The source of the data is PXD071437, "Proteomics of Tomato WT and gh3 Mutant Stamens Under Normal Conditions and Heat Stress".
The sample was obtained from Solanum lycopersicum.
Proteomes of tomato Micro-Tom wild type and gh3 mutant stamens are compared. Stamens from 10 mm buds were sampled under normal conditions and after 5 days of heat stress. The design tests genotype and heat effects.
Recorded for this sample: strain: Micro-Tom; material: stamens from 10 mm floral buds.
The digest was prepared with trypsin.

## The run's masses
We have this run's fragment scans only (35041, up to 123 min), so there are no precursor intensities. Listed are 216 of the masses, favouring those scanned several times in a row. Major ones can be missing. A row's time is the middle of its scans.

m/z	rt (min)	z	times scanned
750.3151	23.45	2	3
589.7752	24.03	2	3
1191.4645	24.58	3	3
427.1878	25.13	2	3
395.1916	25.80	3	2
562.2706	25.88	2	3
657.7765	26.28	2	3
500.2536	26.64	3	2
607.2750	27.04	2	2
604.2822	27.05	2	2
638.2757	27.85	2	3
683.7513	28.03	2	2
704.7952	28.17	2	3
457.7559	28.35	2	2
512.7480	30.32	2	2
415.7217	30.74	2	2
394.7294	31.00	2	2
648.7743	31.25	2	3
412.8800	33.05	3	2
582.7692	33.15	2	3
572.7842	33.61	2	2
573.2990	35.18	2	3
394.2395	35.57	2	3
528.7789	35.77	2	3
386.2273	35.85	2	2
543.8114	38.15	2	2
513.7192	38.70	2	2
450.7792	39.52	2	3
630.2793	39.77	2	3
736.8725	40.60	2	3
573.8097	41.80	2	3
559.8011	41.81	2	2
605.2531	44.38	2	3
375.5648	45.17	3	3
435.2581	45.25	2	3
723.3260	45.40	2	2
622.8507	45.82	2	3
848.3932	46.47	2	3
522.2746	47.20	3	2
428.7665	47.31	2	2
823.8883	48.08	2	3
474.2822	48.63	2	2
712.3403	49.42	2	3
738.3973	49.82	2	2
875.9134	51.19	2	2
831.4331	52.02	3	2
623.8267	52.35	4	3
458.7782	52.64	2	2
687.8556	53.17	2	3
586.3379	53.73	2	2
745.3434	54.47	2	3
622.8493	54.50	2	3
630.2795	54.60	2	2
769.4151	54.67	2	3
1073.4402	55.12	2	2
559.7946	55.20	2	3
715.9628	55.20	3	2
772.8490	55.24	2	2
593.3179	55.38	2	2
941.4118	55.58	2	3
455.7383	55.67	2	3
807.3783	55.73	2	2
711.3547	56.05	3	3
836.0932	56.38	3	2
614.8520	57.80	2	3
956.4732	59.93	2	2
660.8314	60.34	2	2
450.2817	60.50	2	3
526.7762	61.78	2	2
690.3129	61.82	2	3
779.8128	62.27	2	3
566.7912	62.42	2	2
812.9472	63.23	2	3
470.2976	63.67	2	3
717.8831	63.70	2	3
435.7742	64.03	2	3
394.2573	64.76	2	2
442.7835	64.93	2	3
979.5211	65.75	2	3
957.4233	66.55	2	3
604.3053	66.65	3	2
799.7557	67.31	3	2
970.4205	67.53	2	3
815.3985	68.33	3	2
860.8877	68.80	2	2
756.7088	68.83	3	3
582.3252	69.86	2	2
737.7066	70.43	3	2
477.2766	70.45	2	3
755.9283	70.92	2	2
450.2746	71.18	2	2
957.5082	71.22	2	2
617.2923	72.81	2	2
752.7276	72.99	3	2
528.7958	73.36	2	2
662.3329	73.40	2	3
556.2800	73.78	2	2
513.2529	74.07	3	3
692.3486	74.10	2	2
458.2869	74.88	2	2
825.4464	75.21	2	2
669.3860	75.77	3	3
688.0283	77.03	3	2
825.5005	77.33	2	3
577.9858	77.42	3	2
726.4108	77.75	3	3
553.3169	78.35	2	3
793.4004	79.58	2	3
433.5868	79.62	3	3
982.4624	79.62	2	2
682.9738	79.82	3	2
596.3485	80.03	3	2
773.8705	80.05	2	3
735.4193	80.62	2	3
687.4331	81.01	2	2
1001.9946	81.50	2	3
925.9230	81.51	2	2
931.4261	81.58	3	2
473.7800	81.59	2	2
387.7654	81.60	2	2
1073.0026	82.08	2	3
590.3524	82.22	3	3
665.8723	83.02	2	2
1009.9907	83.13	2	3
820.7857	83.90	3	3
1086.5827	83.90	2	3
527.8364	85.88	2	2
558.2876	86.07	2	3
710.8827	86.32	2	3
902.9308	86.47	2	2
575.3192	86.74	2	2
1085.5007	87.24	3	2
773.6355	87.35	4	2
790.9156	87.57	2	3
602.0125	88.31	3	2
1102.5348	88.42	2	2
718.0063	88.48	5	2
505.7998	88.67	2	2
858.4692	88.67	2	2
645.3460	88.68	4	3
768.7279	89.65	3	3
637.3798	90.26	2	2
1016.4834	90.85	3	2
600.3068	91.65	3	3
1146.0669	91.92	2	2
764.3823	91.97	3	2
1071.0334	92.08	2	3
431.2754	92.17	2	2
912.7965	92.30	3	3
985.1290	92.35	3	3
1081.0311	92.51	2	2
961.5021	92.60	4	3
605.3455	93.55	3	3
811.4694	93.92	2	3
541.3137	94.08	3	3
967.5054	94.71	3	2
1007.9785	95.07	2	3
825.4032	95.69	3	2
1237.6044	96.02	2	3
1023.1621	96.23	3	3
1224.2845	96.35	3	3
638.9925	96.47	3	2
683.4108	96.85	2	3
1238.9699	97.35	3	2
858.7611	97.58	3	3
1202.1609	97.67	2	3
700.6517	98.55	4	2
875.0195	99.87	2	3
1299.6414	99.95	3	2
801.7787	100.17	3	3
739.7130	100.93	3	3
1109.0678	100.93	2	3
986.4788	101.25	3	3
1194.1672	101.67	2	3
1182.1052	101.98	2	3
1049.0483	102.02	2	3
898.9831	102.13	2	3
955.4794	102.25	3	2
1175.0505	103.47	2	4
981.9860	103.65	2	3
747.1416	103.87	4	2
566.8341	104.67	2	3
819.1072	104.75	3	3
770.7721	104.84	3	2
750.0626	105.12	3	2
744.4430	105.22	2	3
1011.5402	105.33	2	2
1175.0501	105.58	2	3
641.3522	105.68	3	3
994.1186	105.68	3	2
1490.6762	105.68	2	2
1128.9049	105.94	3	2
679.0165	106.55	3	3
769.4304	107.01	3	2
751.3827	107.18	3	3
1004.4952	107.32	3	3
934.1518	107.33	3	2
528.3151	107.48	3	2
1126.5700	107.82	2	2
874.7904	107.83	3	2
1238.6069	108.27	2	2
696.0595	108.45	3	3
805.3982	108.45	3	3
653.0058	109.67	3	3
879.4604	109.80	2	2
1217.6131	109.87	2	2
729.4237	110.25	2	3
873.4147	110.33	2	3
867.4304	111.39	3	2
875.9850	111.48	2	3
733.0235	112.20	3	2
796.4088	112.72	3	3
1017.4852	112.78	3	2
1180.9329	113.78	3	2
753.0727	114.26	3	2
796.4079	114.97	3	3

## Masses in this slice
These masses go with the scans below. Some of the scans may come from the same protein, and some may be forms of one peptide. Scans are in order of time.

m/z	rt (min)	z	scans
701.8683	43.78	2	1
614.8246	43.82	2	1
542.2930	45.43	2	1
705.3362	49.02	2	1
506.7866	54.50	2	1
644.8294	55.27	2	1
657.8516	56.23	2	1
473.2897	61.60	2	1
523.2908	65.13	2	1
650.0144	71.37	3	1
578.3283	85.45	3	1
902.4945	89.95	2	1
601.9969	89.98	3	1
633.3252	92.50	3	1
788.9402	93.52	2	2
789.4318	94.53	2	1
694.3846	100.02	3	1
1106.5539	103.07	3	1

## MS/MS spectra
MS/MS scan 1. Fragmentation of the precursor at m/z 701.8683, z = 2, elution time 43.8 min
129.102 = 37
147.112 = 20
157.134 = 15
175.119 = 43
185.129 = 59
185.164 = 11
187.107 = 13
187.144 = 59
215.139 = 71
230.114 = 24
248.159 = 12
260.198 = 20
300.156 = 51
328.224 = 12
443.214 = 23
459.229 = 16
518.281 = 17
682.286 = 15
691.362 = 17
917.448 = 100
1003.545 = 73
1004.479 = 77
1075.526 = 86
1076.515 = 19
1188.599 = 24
Peptide: TLIASPEGAEMKR
How sure: 0.99
From: Glycosyltransferase N-terminal domain-containing protein (A0A3Q7IZR8)
Peak labels: y1 +R = 175.119 | y6 = 691.362 | y8 +PE = 917.448 | y8^2+ = 459.229 | y9 +S = 1004.479 | y10 +A = 1075.526 | y11 +I = 1188.599 | b2 +TL = 215.139 | b3 +I = 328.224 | a2 = 187.144 | internal IA-CO = 157.134 | internal IA = 185.129

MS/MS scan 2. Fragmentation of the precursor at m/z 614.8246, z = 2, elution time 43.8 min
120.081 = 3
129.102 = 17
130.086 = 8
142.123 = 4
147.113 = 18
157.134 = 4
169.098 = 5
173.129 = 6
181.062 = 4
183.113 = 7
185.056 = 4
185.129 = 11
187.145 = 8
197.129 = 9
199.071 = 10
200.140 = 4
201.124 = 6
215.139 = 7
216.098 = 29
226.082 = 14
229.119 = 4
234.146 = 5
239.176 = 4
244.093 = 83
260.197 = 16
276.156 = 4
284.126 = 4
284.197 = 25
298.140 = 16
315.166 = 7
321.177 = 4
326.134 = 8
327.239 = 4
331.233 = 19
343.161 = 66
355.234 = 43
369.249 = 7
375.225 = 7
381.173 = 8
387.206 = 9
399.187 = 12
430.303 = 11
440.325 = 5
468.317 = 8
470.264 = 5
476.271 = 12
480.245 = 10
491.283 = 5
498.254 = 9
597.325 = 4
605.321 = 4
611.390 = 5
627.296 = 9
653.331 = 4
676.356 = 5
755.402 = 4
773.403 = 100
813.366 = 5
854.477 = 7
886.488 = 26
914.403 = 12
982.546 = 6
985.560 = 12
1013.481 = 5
Peptide: NEVIPAETVEK
How sure: 0.99
From: Glycosyltransferase N-terminal domain-containing protein (A0A3Q7IZR8)
Peak labels: y1 +K = 147.113 | y2 +E = 276.156 | y3 +V = 375.225 | y4 +T = 476.271 | y6 +AE = 676.356 | y7 +P = 773.403 | y7^2+ = 387.206 | y8 +I = 886.488 | y9 +V = 985.560 | b2 +NE = 244.093 | b3 +V = 343.161 | y1-H2O = 129.102 | y1-NH3 = 130.086 | b2-H2O = 226.082 | b3-NH3 = 326.134 | a2 = 216.098 | a3 = 315.166 | internal PA = 169.098 | internal TV-CO = 173.129 | internal TV-H2O = 183.113 | internal TV = 201.124 | internal EV = 229.119 | internal PAE = 298.140 | internal PAET = 399.187 | internal PAETV = 498.254 | internal PAETVE = 627.296

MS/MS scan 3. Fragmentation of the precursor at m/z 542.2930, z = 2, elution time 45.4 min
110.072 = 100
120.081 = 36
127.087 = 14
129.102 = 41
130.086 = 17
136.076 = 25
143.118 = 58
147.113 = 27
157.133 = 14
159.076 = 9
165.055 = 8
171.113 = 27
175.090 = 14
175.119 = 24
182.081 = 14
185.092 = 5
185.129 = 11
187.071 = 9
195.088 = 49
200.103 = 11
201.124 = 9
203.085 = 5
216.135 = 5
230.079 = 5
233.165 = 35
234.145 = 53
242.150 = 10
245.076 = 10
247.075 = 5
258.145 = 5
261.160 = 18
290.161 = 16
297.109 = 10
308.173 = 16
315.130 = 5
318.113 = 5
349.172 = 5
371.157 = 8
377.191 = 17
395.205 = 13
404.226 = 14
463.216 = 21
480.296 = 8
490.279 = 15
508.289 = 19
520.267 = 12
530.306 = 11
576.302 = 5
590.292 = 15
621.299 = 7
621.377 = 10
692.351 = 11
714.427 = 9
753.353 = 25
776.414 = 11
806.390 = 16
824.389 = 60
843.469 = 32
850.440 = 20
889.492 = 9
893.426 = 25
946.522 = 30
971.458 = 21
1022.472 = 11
Peptide: HGLSILNDSK
How sure: 0.99
From: ER membrane protein complex subunit 2 (LOC101267847, A0A3Q7ENJ6)
Peak labels: y1 +K = 147.113 | y2 +S = 234.145 | y3 +D = 349.172 | y4 +N = 463.216 | y5 +L = 576.302 | y7 +SI = 776.414 | y8 +L = 889.492 | y9 +G = 946.522 | b2 +HG = 195.088 | b3 +L = 308.173 | b4 +S = 395.205 | b5 +I = 508.289 | b6 +L = 621.377 | b8 +ND = 850.440 | y1-H2O = 129.102 | y1-NH3 = 130.086 | y2-H2O = 216.135 | b3-H2O = 290.161 | b4-H2O = 377.191 | b5-H2O = 490.279 | a5 = 480.296 | internal GLS = 258.145 | imm H = 110.072
Another precursor seems to contribute: IFAYADTQR (2+, m/z 542.77): y1 = 175.119 | b2 = 261.160 | y3 = 404.226 | y5 = 590.292 | y6 = 753.353 | y7 = 824.389 | y8 = 971.458

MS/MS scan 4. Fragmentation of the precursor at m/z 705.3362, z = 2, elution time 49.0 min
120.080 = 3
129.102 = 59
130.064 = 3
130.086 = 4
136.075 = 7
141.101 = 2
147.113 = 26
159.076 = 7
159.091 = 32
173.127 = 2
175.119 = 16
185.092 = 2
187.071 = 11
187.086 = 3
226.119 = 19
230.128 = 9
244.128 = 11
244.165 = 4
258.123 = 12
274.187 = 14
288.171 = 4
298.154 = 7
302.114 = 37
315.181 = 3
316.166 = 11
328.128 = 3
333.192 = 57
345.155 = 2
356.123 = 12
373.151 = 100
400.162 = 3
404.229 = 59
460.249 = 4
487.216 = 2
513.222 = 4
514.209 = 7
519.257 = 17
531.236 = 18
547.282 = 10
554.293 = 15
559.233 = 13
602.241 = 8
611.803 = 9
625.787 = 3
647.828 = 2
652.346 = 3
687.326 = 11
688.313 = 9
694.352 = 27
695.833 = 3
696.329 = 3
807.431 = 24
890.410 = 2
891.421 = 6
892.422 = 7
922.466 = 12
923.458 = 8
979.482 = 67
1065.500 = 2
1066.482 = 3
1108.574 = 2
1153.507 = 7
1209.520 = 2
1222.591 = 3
Peptide: DADKGDIFSGEVR via the M+1 peak
How sure: 0.90
From: Glycosyltransferase N-terminal domain-containing protein (A0A3Q7IZR8)
Peak labels: y1 +R = 175.119 | y2 +V = 274.187 | y4 +GE = 460.249 | y5 +S = 547.282 | y6 +F = 694.352 | y7 +I = 807.431 | y7^2+ = 404.229 | y8 +D = 922.466 | y9 +G = 979.482 | y10^2+ +K = 554.293 | y11 +D = 1222.591 | y11^2+ = 611.803 | b2 +DA = 187.071 | b5 +DKG = 487.216 | b6 +D = 602.241 | b11-H2O^2+ = 559.233 | a2 = 159.076 | prec-H2O^2+ = 695.833 | prec-NH3^2+ = 696.329 | imm F = 120.080

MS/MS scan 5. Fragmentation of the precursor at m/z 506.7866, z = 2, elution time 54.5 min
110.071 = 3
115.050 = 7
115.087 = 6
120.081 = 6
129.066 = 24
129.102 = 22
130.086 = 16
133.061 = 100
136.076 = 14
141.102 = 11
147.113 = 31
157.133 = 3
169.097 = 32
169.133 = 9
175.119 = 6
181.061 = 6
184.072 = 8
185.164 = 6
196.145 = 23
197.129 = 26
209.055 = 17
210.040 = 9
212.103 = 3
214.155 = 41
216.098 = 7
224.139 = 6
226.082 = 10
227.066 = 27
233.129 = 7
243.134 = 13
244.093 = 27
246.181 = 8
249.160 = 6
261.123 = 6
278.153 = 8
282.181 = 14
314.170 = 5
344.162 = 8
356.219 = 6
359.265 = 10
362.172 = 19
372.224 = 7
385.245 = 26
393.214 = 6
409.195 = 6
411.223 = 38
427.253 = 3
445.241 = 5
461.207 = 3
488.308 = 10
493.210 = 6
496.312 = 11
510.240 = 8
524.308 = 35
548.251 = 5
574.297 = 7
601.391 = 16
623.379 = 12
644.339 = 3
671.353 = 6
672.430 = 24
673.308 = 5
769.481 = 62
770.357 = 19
Peptide: DQPAIELVK
How sure: 0.99
From: 60S ribosomal protein L13 (LOC101262297, A0A3Q7JCM5)
Peak labels: y1 +K = 147.113 | y2 +V = 246.181 | y3 +L = 359.265 | y4 +E = 488.308 | y5 +I = 601.391 | y6 +A = 672.430 | y7 +P = 769.481 | y7^2+ = 385.245 | b2 +DQ = 244.093 | y1-H2O = 129.102 | y1-NH3 = 130.086 | b2-H2O = 226.082 | b2-NH3 = 227.066 | a2 = 216.098 | internal PAI = 282.181 | internal AIE = 314.170 | internal IEL = 356.219 | internal PAIE = 411.223 | internal AIEL = 427.253 | internal PAIEL = 524.308 | internal PAIELV = 623.379
Another precursor seems to contribute: QIPYTMMK (2+, m/z 506.25): y2 = 278.153 | y3 = 409.195 | y4 = 510.240 | y5 = 673.308 | y6 = 770.357

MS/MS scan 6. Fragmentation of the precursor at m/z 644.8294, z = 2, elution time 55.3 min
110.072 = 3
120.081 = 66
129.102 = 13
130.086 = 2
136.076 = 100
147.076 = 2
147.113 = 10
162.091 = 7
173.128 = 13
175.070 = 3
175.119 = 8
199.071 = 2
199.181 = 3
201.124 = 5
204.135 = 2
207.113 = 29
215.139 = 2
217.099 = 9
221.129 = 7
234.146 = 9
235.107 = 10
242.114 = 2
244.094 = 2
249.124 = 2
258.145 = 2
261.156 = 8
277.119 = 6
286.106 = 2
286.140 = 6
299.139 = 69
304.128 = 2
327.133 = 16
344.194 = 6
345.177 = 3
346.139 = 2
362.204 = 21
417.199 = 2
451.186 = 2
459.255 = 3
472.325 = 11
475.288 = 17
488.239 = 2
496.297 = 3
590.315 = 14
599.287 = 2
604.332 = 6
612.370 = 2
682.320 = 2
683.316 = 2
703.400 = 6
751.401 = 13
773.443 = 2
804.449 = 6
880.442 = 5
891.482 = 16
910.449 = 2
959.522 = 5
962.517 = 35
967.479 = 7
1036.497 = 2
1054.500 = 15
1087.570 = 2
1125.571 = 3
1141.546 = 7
Peptide: YYASTIDLTGGK
How sure: 0.90
From: ER membrane protein complex subunit 2 (LOC101267847, A0A3Q7ENJ6)
Peak labels: y1 +K = 147.113 | y2 +G = 204.135 | y3 +G = 261.156 | y4 +T = 362.204 | y5 +L = 475.288 | y6 +D = 590.315 | y7 +I = 703.400 | y8 +T = 804.449 | y9 +S = 891.482 | y10 +A = 962.517 | y11 +Y = 1125.571 | b2 +YY = 327.133 | y1-H2O = 129.102 | y1-NH3 = 130.086 | y4-H2O = 344.194 | y4-NH3 = 345.177 | a2 = 299.139 | internal TI = 215.139 | internal STID = 417.199 | imm Y = 136.076
Another precursor seems to contribute: FSSSEFELQSK (2+, m/z 644.80): y2 = 234.146 | b2 = 235.107 | y5 = 604.332 | y6 = 751.401 | y7 = 880.442 | y8 = 967.479 | y9 = 1054.500 | y10 = 1141.546

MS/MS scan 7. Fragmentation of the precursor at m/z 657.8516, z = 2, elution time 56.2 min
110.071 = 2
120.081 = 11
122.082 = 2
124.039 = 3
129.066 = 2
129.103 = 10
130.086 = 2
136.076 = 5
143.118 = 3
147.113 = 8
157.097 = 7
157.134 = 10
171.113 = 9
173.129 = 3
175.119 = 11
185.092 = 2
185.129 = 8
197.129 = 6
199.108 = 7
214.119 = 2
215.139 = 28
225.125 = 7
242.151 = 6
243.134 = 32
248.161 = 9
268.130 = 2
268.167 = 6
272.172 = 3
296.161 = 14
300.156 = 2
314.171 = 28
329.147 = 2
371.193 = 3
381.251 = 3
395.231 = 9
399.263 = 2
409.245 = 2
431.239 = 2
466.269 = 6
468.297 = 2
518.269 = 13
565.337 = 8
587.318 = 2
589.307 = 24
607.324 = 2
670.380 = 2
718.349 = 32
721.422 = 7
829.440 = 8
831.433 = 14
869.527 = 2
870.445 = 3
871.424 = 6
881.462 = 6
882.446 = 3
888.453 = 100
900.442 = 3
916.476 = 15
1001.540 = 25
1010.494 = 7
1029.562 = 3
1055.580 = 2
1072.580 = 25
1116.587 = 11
Peptide: ELAIGLEASQQR
How sure: 0.99
From: Glycosyltransferase N-terminal domain-containing protein (A0A3Q7IZR8)
Peak labels: y1 +R = 175.119 | y3 +QQ = 431.239 | y4 +S = 518.269 | y5 +A = 589.307 | y6 +E = 718.349 | y7 +L = 831.433 | y8 +G = 888.453 | y9 +I = 1001.540 | y10 +A = 1072.580 | b2 +EL = 243.134 | b3 +A = 314.171 | y8-H2O = 870.445 | y8-NH3 = 871.424 | b2-H2O = 225.125 | b3-H2O = 296.161 | b4-H2O = 409.245 | b5-H2O = 466.269 | a2 = 215.139 | internal IG-CO = 143.118 | internal LA-CO = 157.134 | internal IG = 171.113 | internal LA = 185.129 | internal AIG = 242.151 | internal GLE = 300.156 | internal GLEA = 371.193

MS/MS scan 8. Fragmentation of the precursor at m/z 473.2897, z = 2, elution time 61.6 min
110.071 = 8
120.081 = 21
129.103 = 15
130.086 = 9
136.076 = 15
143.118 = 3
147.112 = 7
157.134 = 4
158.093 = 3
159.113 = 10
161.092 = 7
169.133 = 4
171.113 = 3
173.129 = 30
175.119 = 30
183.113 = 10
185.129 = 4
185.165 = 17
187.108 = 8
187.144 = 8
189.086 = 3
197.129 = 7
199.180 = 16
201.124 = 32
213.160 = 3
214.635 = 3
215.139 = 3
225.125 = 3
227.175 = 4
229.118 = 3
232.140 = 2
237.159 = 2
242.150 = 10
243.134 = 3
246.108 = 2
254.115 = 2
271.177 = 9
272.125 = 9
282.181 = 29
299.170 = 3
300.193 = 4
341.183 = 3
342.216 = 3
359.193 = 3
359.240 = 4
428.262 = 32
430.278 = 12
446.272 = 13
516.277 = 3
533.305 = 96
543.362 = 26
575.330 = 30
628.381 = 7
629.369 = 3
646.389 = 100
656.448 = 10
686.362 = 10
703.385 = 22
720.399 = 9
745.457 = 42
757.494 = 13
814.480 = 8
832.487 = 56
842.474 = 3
Peptide: LSVLSSALR
How sure: 0.99
From: ER membrane protein complex subunit 2 (LOC101267847, A0A3Q7ENJ6)
Peak labels: y1 +R = 175.119 | y3 +AL = 359.240 | y4 +S = 446.272 | y5 +S = 533.305 | y6 +L = 646.389 | y7 +V = 745.457 | y8 +S = 832.487 | b2 +LS = 201.124 | b3 +V = 300.193 | y1-NH3 = 158.093 | y2-NH3 = 271.177 | y3-NH3 = 342.216 | y4-H2O = 428.262 | y4-H2O^2+ = 214.635 | y5-NH3 = 516.277 | y6-H2O = 628.381 | y8-H2O = 814.480 | b2-H2O = 183.113 | b3-H2O = 282.181 | a2 = 173.129 | internal AL-CO = 157.134 | internal SV-CO = 159.113 | internal AL = 185.129 | internal VL-CO = 185.165 | internal SV = 187.108 | internal VL = 213.160 | internal SSA = 246.108 | internal LSSA = 359.193

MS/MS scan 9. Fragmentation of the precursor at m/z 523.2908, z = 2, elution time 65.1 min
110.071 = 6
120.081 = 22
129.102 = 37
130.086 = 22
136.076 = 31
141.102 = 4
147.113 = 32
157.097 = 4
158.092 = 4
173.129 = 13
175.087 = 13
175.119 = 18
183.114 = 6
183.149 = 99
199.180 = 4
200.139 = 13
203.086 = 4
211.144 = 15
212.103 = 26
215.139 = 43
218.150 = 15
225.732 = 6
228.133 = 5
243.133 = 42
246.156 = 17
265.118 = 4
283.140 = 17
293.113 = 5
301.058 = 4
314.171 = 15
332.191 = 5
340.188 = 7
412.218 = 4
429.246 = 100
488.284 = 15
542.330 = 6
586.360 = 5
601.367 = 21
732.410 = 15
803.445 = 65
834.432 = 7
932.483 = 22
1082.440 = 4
Peptide: LEAMLLEAR
How sure: 0.99
From: ER membrane protein complex subunit 2 (LOC101267847, A0A3Q7ENJ6)
Peak labels: y1 +R = 175.119 | y2 +A = 246.156 | y4 +LE = 488.284 | y5 +L = 601.367 | y6 +M = 732.410 | y7 +A = 803.445 | y8 +E = 932.483 | b2 +LE = 243.133 | b3 +A = 314.171 | y1-NH3 = 158.092 | a2 = 215.139

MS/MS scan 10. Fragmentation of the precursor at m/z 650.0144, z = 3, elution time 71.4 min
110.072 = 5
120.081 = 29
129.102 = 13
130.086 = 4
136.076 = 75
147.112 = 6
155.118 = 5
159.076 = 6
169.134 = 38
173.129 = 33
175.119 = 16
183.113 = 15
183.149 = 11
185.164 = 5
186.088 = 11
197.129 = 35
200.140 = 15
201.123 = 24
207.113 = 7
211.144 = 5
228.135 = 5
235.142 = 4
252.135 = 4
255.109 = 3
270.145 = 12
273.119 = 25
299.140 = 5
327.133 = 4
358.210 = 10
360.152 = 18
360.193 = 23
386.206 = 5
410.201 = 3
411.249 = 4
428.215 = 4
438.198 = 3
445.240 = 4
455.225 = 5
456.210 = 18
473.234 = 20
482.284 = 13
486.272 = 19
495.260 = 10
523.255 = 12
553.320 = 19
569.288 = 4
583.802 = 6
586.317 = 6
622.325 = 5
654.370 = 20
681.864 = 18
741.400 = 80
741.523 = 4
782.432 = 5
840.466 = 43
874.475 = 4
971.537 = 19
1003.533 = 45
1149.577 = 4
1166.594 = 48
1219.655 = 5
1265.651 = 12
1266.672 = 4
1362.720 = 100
Peptide: ISSANIPVYYVSTAAHVR
How sure: 0.99
From: Glycosyltransferase N-terminal domain-containing protein (A0A3Q7IZR8)
Peak labels: y1 +R = 175.119 | y3 +HV = 411.249 | y4 +A = 482.284 | y5 +A = 553.320 | y6 +T = 654.370 | y7 +S = 741.400 | y8 +V = 840.466 | y9 +Y = 1003.533 | y10 +Y = 1166.594 | y10^2+ = 583.802 | y11 +V = 1265.651 | y12 +P = 1362.720 | y12^2+ = 681.864 | y16^2+ = 874.475 | b2 +IS = 201.123 | b5 +SAN = 473.234 | b6 +I = 586.317 | b8 +PV = 782.432 | y10-NH3 = 1149.577 | b2-H2O = 183.113 | b3-H2O = 270.145 | b5-H2O = 455.225 | b5-NH3 = 456.210 | b6-NH3 = 569.288 | a2 = 173.129 | a5 = 445.240 | internal SA = 159.076 | internal PV-CO = 169.134 | internal IP-CO = 183.149 | internal AN = 186.088 | internal PV = 197.129 | internal NI-CO = 200.140 | internal IP = 211.144 | internal NI = 228.135 | internal SAN-H2O = 255.109 | internal SAN = 273.119 | internal YY-CO = 299.140 | internal YY = 327.133 | internal SSAN = 360.152 | internal PVY = 360.193 | internal SANI = 386.206 | internal PVYY = 523.255 | internal PVYYV = 622.325 | imm H = 110.072 | imm Y = 136.076

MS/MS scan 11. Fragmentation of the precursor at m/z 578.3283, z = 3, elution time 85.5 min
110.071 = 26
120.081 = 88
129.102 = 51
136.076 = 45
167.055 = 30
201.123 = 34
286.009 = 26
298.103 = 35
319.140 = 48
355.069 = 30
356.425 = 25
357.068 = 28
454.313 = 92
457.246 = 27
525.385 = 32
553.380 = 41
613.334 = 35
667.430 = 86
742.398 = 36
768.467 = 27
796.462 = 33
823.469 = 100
Peptide: RLALVNENPLGVYFK
How sure: 0.99
From: Cathepsin D Inhibitor (cathDInh, Q9LEG1)
Peak labels: y3 +YFK = 457.246 | y5 +GV = 613.334 | y7 +PL = 823.469 | b4 = 454.313 | b5 +V = 553.380 | b6 +N = 667.430 | b7 +E = 796.462 | y1-H2O = 129.102 | a5 = 525.385 | a7 = 768.467 | imm F = 120.081 | imm Y = 136.076

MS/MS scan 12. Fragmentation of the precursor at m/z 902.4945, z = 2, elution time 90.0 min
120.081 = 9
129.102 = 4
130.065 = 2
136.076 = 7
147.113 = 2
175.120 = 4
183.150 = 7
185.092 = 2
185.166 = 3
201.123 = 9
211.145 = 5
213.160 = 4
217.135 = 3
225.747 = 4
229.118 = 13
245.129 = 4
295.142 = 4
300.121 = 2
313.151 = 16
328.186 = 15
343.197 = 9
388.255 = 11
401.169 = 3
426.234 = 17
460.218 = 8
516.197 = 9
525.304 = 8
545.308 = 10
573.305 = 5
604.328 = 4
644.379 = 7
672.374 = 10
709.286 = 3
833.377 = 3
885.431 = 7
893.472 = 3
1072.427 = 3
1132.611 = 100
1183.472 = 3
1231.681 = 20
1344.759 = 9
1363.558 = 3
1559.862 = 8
Peptide: FPSQLVPAFNSSLQLR
How sure: 0.90
From: Glycosyltransferase N-terminal domain-containing protein (A0A3Q7IZR8)
Peak labels: y1 +R = 175.120 | y10 = 1132.611 | y11 +V = 1231.681 | y12 +L = 1344.759 | y14 +SQ = 1559.862 | b2 +FP = 245.129 | b4 +SQ = 460.218 | b5 +L = 573.305 | b6 +V = 672.374 | a2 = 217.135 | a5 = 545.308 | a6 = 644.379 | internal PS = 185.092 | internal LV-CO = 185.166 | internal SL = 201.123 | internal LV = 213.160 | internal PSQ-H2O = 295.142 | internal PSQ = 313.151 | internal PSQL = 426.234 | internal PSQLV = 525.304 | imm F = 120.081

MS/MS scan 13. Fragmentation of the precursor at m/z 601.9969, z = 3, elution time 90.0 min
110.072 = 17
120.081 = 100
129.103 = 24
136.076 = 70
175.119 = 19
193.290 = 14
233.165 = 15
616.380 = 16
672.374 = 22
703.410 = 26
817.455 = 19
Peptide: FPSQLVPAFNSSLQLR
How sure: 0.90
From: Glycosyltransferase N-terminal domain-containing protein (A0A3Q7IZR8)
Peak labels: y1 +R = 175.119 | y5 = 616.380 | y6 +S = 703.410 | y7 +N = 817.455 | b6 = 672.374 | imm F = 120.081

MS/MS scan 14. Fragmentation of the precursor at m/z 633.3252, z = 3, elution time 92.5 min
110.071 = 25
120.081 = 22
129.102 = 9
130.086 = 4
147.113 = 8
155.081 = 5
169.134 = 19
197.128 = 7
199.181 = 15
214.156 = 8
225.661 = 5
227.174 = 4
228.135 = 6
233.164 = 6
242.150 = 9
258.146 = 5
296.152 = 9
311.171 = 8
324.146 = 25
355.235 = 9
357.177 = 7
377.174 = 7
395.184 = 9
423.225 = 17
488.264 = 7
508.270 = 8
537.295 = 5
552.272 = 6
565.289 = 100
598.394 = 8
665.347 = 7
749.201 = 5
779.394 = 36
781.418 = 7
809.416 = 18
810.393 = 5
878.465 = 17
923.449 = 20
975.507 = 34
Peptide: HWALGPFNPVNLEFEK
How sure: 0.99
From: Glycosyltransferase N-terminal domain-containing protein (A0A3Q7IZR8)
Peak labels: y1 +K = 147.113 | y3 +FE = 423.225 | y4 +E = 552.272 | y5 +L = 665.347 | y6 +N = 779.394 | y7 +V = 878.465 | y8 +P = 975.507 | y8^2+ = 488.264 | b2 +HW = 324.146 | b3 +A = 395.184 | b4 +L = 508.270 | b5 +G = 565.289 | b7 +PF = 809.416 | b8 +N = 923.449 | y1-H2O = 129.102 | y1-NH3 = 130.086 | y2-H2O = 258.146 | b3-H2O = 377.174 | a2 = 296.152 | a5 = 537.295 | a7 = 781.418 | internal GP = 155.081 | internal PV-CO = 169.134 | internal PV = 197.128 | internal NL = 228.135 | internal ALG = 242.150 | internal NPV = 311.171 | internal NLE = 357.177 | imm H = 110.071 | imm F = 120.081

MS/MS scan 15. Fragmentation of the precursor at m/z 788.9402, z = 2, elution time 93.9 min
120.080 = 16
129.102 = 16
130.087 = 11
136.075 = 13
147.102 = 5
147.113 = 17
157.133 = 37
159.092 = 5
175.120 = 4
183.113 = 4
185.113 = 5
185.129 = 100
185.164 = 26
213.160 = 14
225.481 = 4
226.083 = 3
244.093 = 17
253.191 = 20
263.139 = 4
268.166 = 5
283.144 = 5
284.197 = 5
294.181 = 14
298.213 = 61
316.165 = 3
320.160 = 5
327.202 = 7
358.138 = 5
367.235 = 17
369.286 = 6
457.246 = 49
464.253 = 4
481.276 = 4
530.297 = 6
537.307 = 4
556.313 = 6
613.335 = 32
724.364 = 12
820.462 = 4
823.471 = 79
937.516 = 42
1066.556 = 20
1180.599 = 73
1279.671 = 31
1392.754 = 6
Against scan 11, the neutral mass is about 156.10 Da lighter. Recurring here: that scan's y3, y5 and y7. Moved by the same mass: that scan's b4 to 298.213 (b3 here).
Peptide: LALVNENPLGVYFK
How sure: 0.99
From: Cathepsin D Inhibitor (cathDInh, Q9LEG1)
Peak labels: y1 +K = 147.113 | y2 +F = 294.181 | y3 +Y = 457.246 | y4 +V = 556.313 | y5 +G = 613.335 | y7 +PL = 823.471 | y8 +N = 937.516 | y9 +E = 1066.556 | y10 +N = 1180.599 | y11 +V = 1279.671 | y12 +L = 1392.754 | b2 +LA = 185.129 | b3 +L = 298.213 | y1-H2O = 129.102 | y1-NH3 = 130.087 | a2 = 157.133 | internal LV-CO = 185.164 | internal LV = 213.160 | internal NE-H2O = 226.083 | internal NE = 244.093 | internal VY = 263.139 | internal PLG = 268.166 | internal ALV = 284.197 | internal GVY = 320.160 | internal LVN = 327.202 | internal NEN = 358.138 | internal PLGV = 367.235 | internal PLGVY = 530.297 | imm F = 120.080 | imm Y = 136.075

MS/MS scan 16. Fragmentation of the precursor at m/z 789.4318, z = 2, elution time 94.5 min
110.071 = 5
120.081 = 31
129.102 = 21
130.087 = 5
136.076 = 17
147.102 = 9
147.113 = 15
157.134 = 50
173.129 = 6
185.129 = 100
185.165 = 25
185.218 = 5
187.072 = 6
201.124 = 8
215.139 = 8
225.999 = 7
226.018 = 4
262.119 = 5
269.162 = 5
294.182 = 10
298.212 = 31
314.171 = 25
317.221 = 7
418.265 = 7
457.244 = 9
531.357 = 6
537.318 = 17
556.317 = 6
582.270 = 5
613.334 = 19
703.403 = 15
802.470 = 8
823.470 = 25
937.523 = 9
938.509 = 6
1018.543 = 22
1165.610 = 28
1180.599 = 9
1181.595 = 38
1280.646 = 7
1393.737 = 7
Relative to scan 15, the neutral mass is about 0.98 Da heavier. Recurring here: that scan's b3, y1, y2, y3, y4, y5, y7 and y8. Shifted by that mass: scan 15's y10 to 1181.595, y11 to 1280.646, y12 to 1393.737.
Peptide: LALVN[+0.9840]ENPLGVYFK
How sure: 0.60
Other contenders: LALVNEN[+0.9840]PLGVYFK, probability 0.35
From: Cathepsin D Inhibitor (cathDInh, Q9LEG1)
Peak labels (best match): y1 +K = 147.113 | y2 +F = 294.182 | y3 +Y = 457.244 | y4 +V = 556.317 | y5 +G = 613.334 | y7 +PL = 823.470 | y8 +N = 937.523 | y10 +N[+0.9840]E = 1181.595 | y11 +V = 1280.646 | y12 +L = 1393.737 | b2 +LA = 185.129 | b3 +L = 298.212 | y1-H2O = 129.102 | y1-NH3 = 130.087 | a2 = 157.134 | imm F = 120.081 | imm Y = 136.076

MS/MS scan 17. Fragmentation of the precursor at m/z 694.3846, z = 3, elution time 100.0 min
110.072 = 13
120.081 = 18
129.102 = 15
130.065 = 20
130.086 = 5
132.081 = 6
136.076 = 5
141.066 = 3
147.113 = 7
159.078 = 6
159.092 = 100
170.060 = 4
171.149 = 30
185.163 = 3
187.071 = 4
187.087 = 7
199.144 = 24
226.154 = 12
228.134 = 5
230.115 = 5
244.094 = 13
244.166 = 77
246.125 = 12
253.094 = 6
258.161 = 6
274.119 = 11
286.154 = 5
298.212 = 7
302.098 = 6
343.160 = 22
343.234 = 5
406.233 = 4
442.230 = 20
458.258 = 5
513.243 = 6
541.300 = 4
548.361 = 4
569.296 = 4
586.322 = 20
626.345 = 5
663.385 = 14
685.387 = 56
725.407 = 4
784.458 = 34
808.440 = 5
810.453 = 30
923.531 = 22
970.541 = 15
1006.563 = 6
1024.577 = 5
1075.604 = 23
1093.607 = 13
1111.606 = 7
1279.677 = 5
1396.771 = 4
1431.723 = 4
Peptide: VVVIHDFLTSWVVQDVPK
How sure: 0.99
From: Glycosyltransferase N-terminal domain-containing protein (A0A3Q7IZR8)
Peak labels: y1 +K = 147.113 | y2 +P = 244.166 | y3 +V = 343.234 | y4 +D = 458.258 | y5 +Q = 586.322 | y6 +V = 685.387 | y7 +V = 784.458 | y8 +W = 970.541 | b2 +VV = 199.144 | b3 +V = 298.212 | b5 +IH = 548.361 | b6 +D = 663.385 | b7 +F = 810.453 | b8 +L = 923.531 | b9 +T = 1024.577 | b10 +S = 1111.606 | b12 +WV = 1396.771 | y1-H2O = 129.102 | y1-NH3 = 130.086 | y2-H2O = 226.154 | y5-NH3 = 569.296 | b9-H2O = 1006.563 | b10-H2O = 1093.607 | b11-H2O = 1279.677 | a2 = 171.149 | internal VQ = 228.134 | internal QD = 244.094 | internal SW-CO = 246.125 | internal HD = 253.094 | internal WV-CO = 258.161 | internal SW = 274.119 | internal WV = 286.154 | internal VQD = 343.160 | internal VVQD = 442.230 | internal IHDF = 513.243 | imm H = 110.072 | imm F = 120.081 | imm W = 159.092

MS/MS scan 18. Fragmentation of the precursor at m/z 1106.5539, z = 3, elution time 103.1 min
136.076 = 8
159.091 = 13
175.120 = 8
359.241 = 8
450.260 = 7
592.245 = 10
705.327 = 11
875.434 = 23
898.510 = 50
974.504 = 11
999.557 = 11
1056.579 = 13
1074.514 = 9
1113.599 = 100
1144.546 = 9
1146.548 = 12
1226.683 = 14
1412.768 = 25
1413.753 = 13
Peptide: not identified

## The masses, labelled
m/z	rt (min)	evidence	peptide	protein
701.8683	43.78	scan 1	TLIASPEGAEMKR	Glycosyltransferase N-terminal domain-containing protein (A0A3Q7IZR8)
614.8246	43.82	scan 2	NEVIPAETVEK	Glycosyltransferase N-terminal domain-containing protein (A0A3Q7IZR8)
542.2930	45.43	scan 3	HGLSILNDSK	ER membrane protein complex subunit 2 (A0A3Q7ENJ6)
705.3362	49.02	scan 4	DADKGDIFSGEVR via the M+1 peak	Glycosyltransferase N-terminal domain-containing protein (A0A3Q7IZR8)
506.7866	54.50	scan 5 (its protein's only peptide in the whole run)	DQPAIELVK	60S ribosomal protein L13 (A0A3Q7JCM5) (rests on one peptide)
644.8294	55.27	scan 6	YYASTIDLTGGK	ER membrane protein complex subunit 2 (A0A3Q7ENJ6)
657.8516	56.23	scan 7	ELAIGLEASQQR	Glycosyltransferase N-terminal domain-containing protein (A0A3Q7IZR8)
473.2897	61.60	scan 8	LSVLSSALR	ER membrane protein complex subunit 2 (A0A3Q7ENJ6)
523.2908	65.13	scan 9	LEAMLLEAR	ER membrane protein complex subunit 2 (A0A3Q7ENJ6)
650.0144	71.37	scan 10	ISSANIPVYYVSTAAHVR	Glycosyltransferase N-terminal domain-containing protein (A0A3Q7IZR8)
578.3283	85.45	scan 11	RLALVNENPLGVYFK	cathDInh
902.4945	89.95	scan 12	FPSQLVPAFNSSLQLR	Glycosyltransferase N-terminal domain-containing protein (A0A3Q7IZR8)
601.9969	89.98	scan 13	FPSQLVPAFNSSLQLR	Glycosyltransferase N-terminal domain-containing protein (A0A3Q7IZR8)
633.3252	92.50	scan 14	HWALGPFNPVNLEFEK	Glycosyltransferase N-terminal domain-containing protein (A0A3Q7IZR8)
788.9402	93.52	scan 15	LALVNENPLGVYFK	cathDInh
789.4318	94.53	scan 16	LALVN[+0.9840]ENPLGVYFK (site uncertain)	cathDInh
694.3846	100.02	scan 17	VVVIHDFLTSWVVQDVPK	Glycosyltransferase N-terminal domain-containing protein (A0A3Q7IZR8)
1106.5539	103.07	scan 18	no label	-

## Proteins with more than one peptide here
- Scans 1, 2, 4, 7, 10, 12, 13, 14 and 17: 8 peptides of Glycosyltransferase N-terminal domain-containing protein (A0A3Q7IZR8). These scans cover residues 38-55, 94-109, 126-143, 238-253, 290-301, 308-320, 409-419 and 423-435 of its 898 residues.
- Scans 3, 6, 8 and 9: 4 peptides of ER membrane protein complex subunit 2 (LOC101267847, A0A3Q7ENJ6). These scans cover residues 5-14, 63-71, 185-196 and 248-256 of its 260 residues.
- Scans 11, 15 and 16: 2 peptides of Cathepsin D Inhibitor (cathDInh, Q9LEG1). These scans cover residues 204-218 of its 220 residues.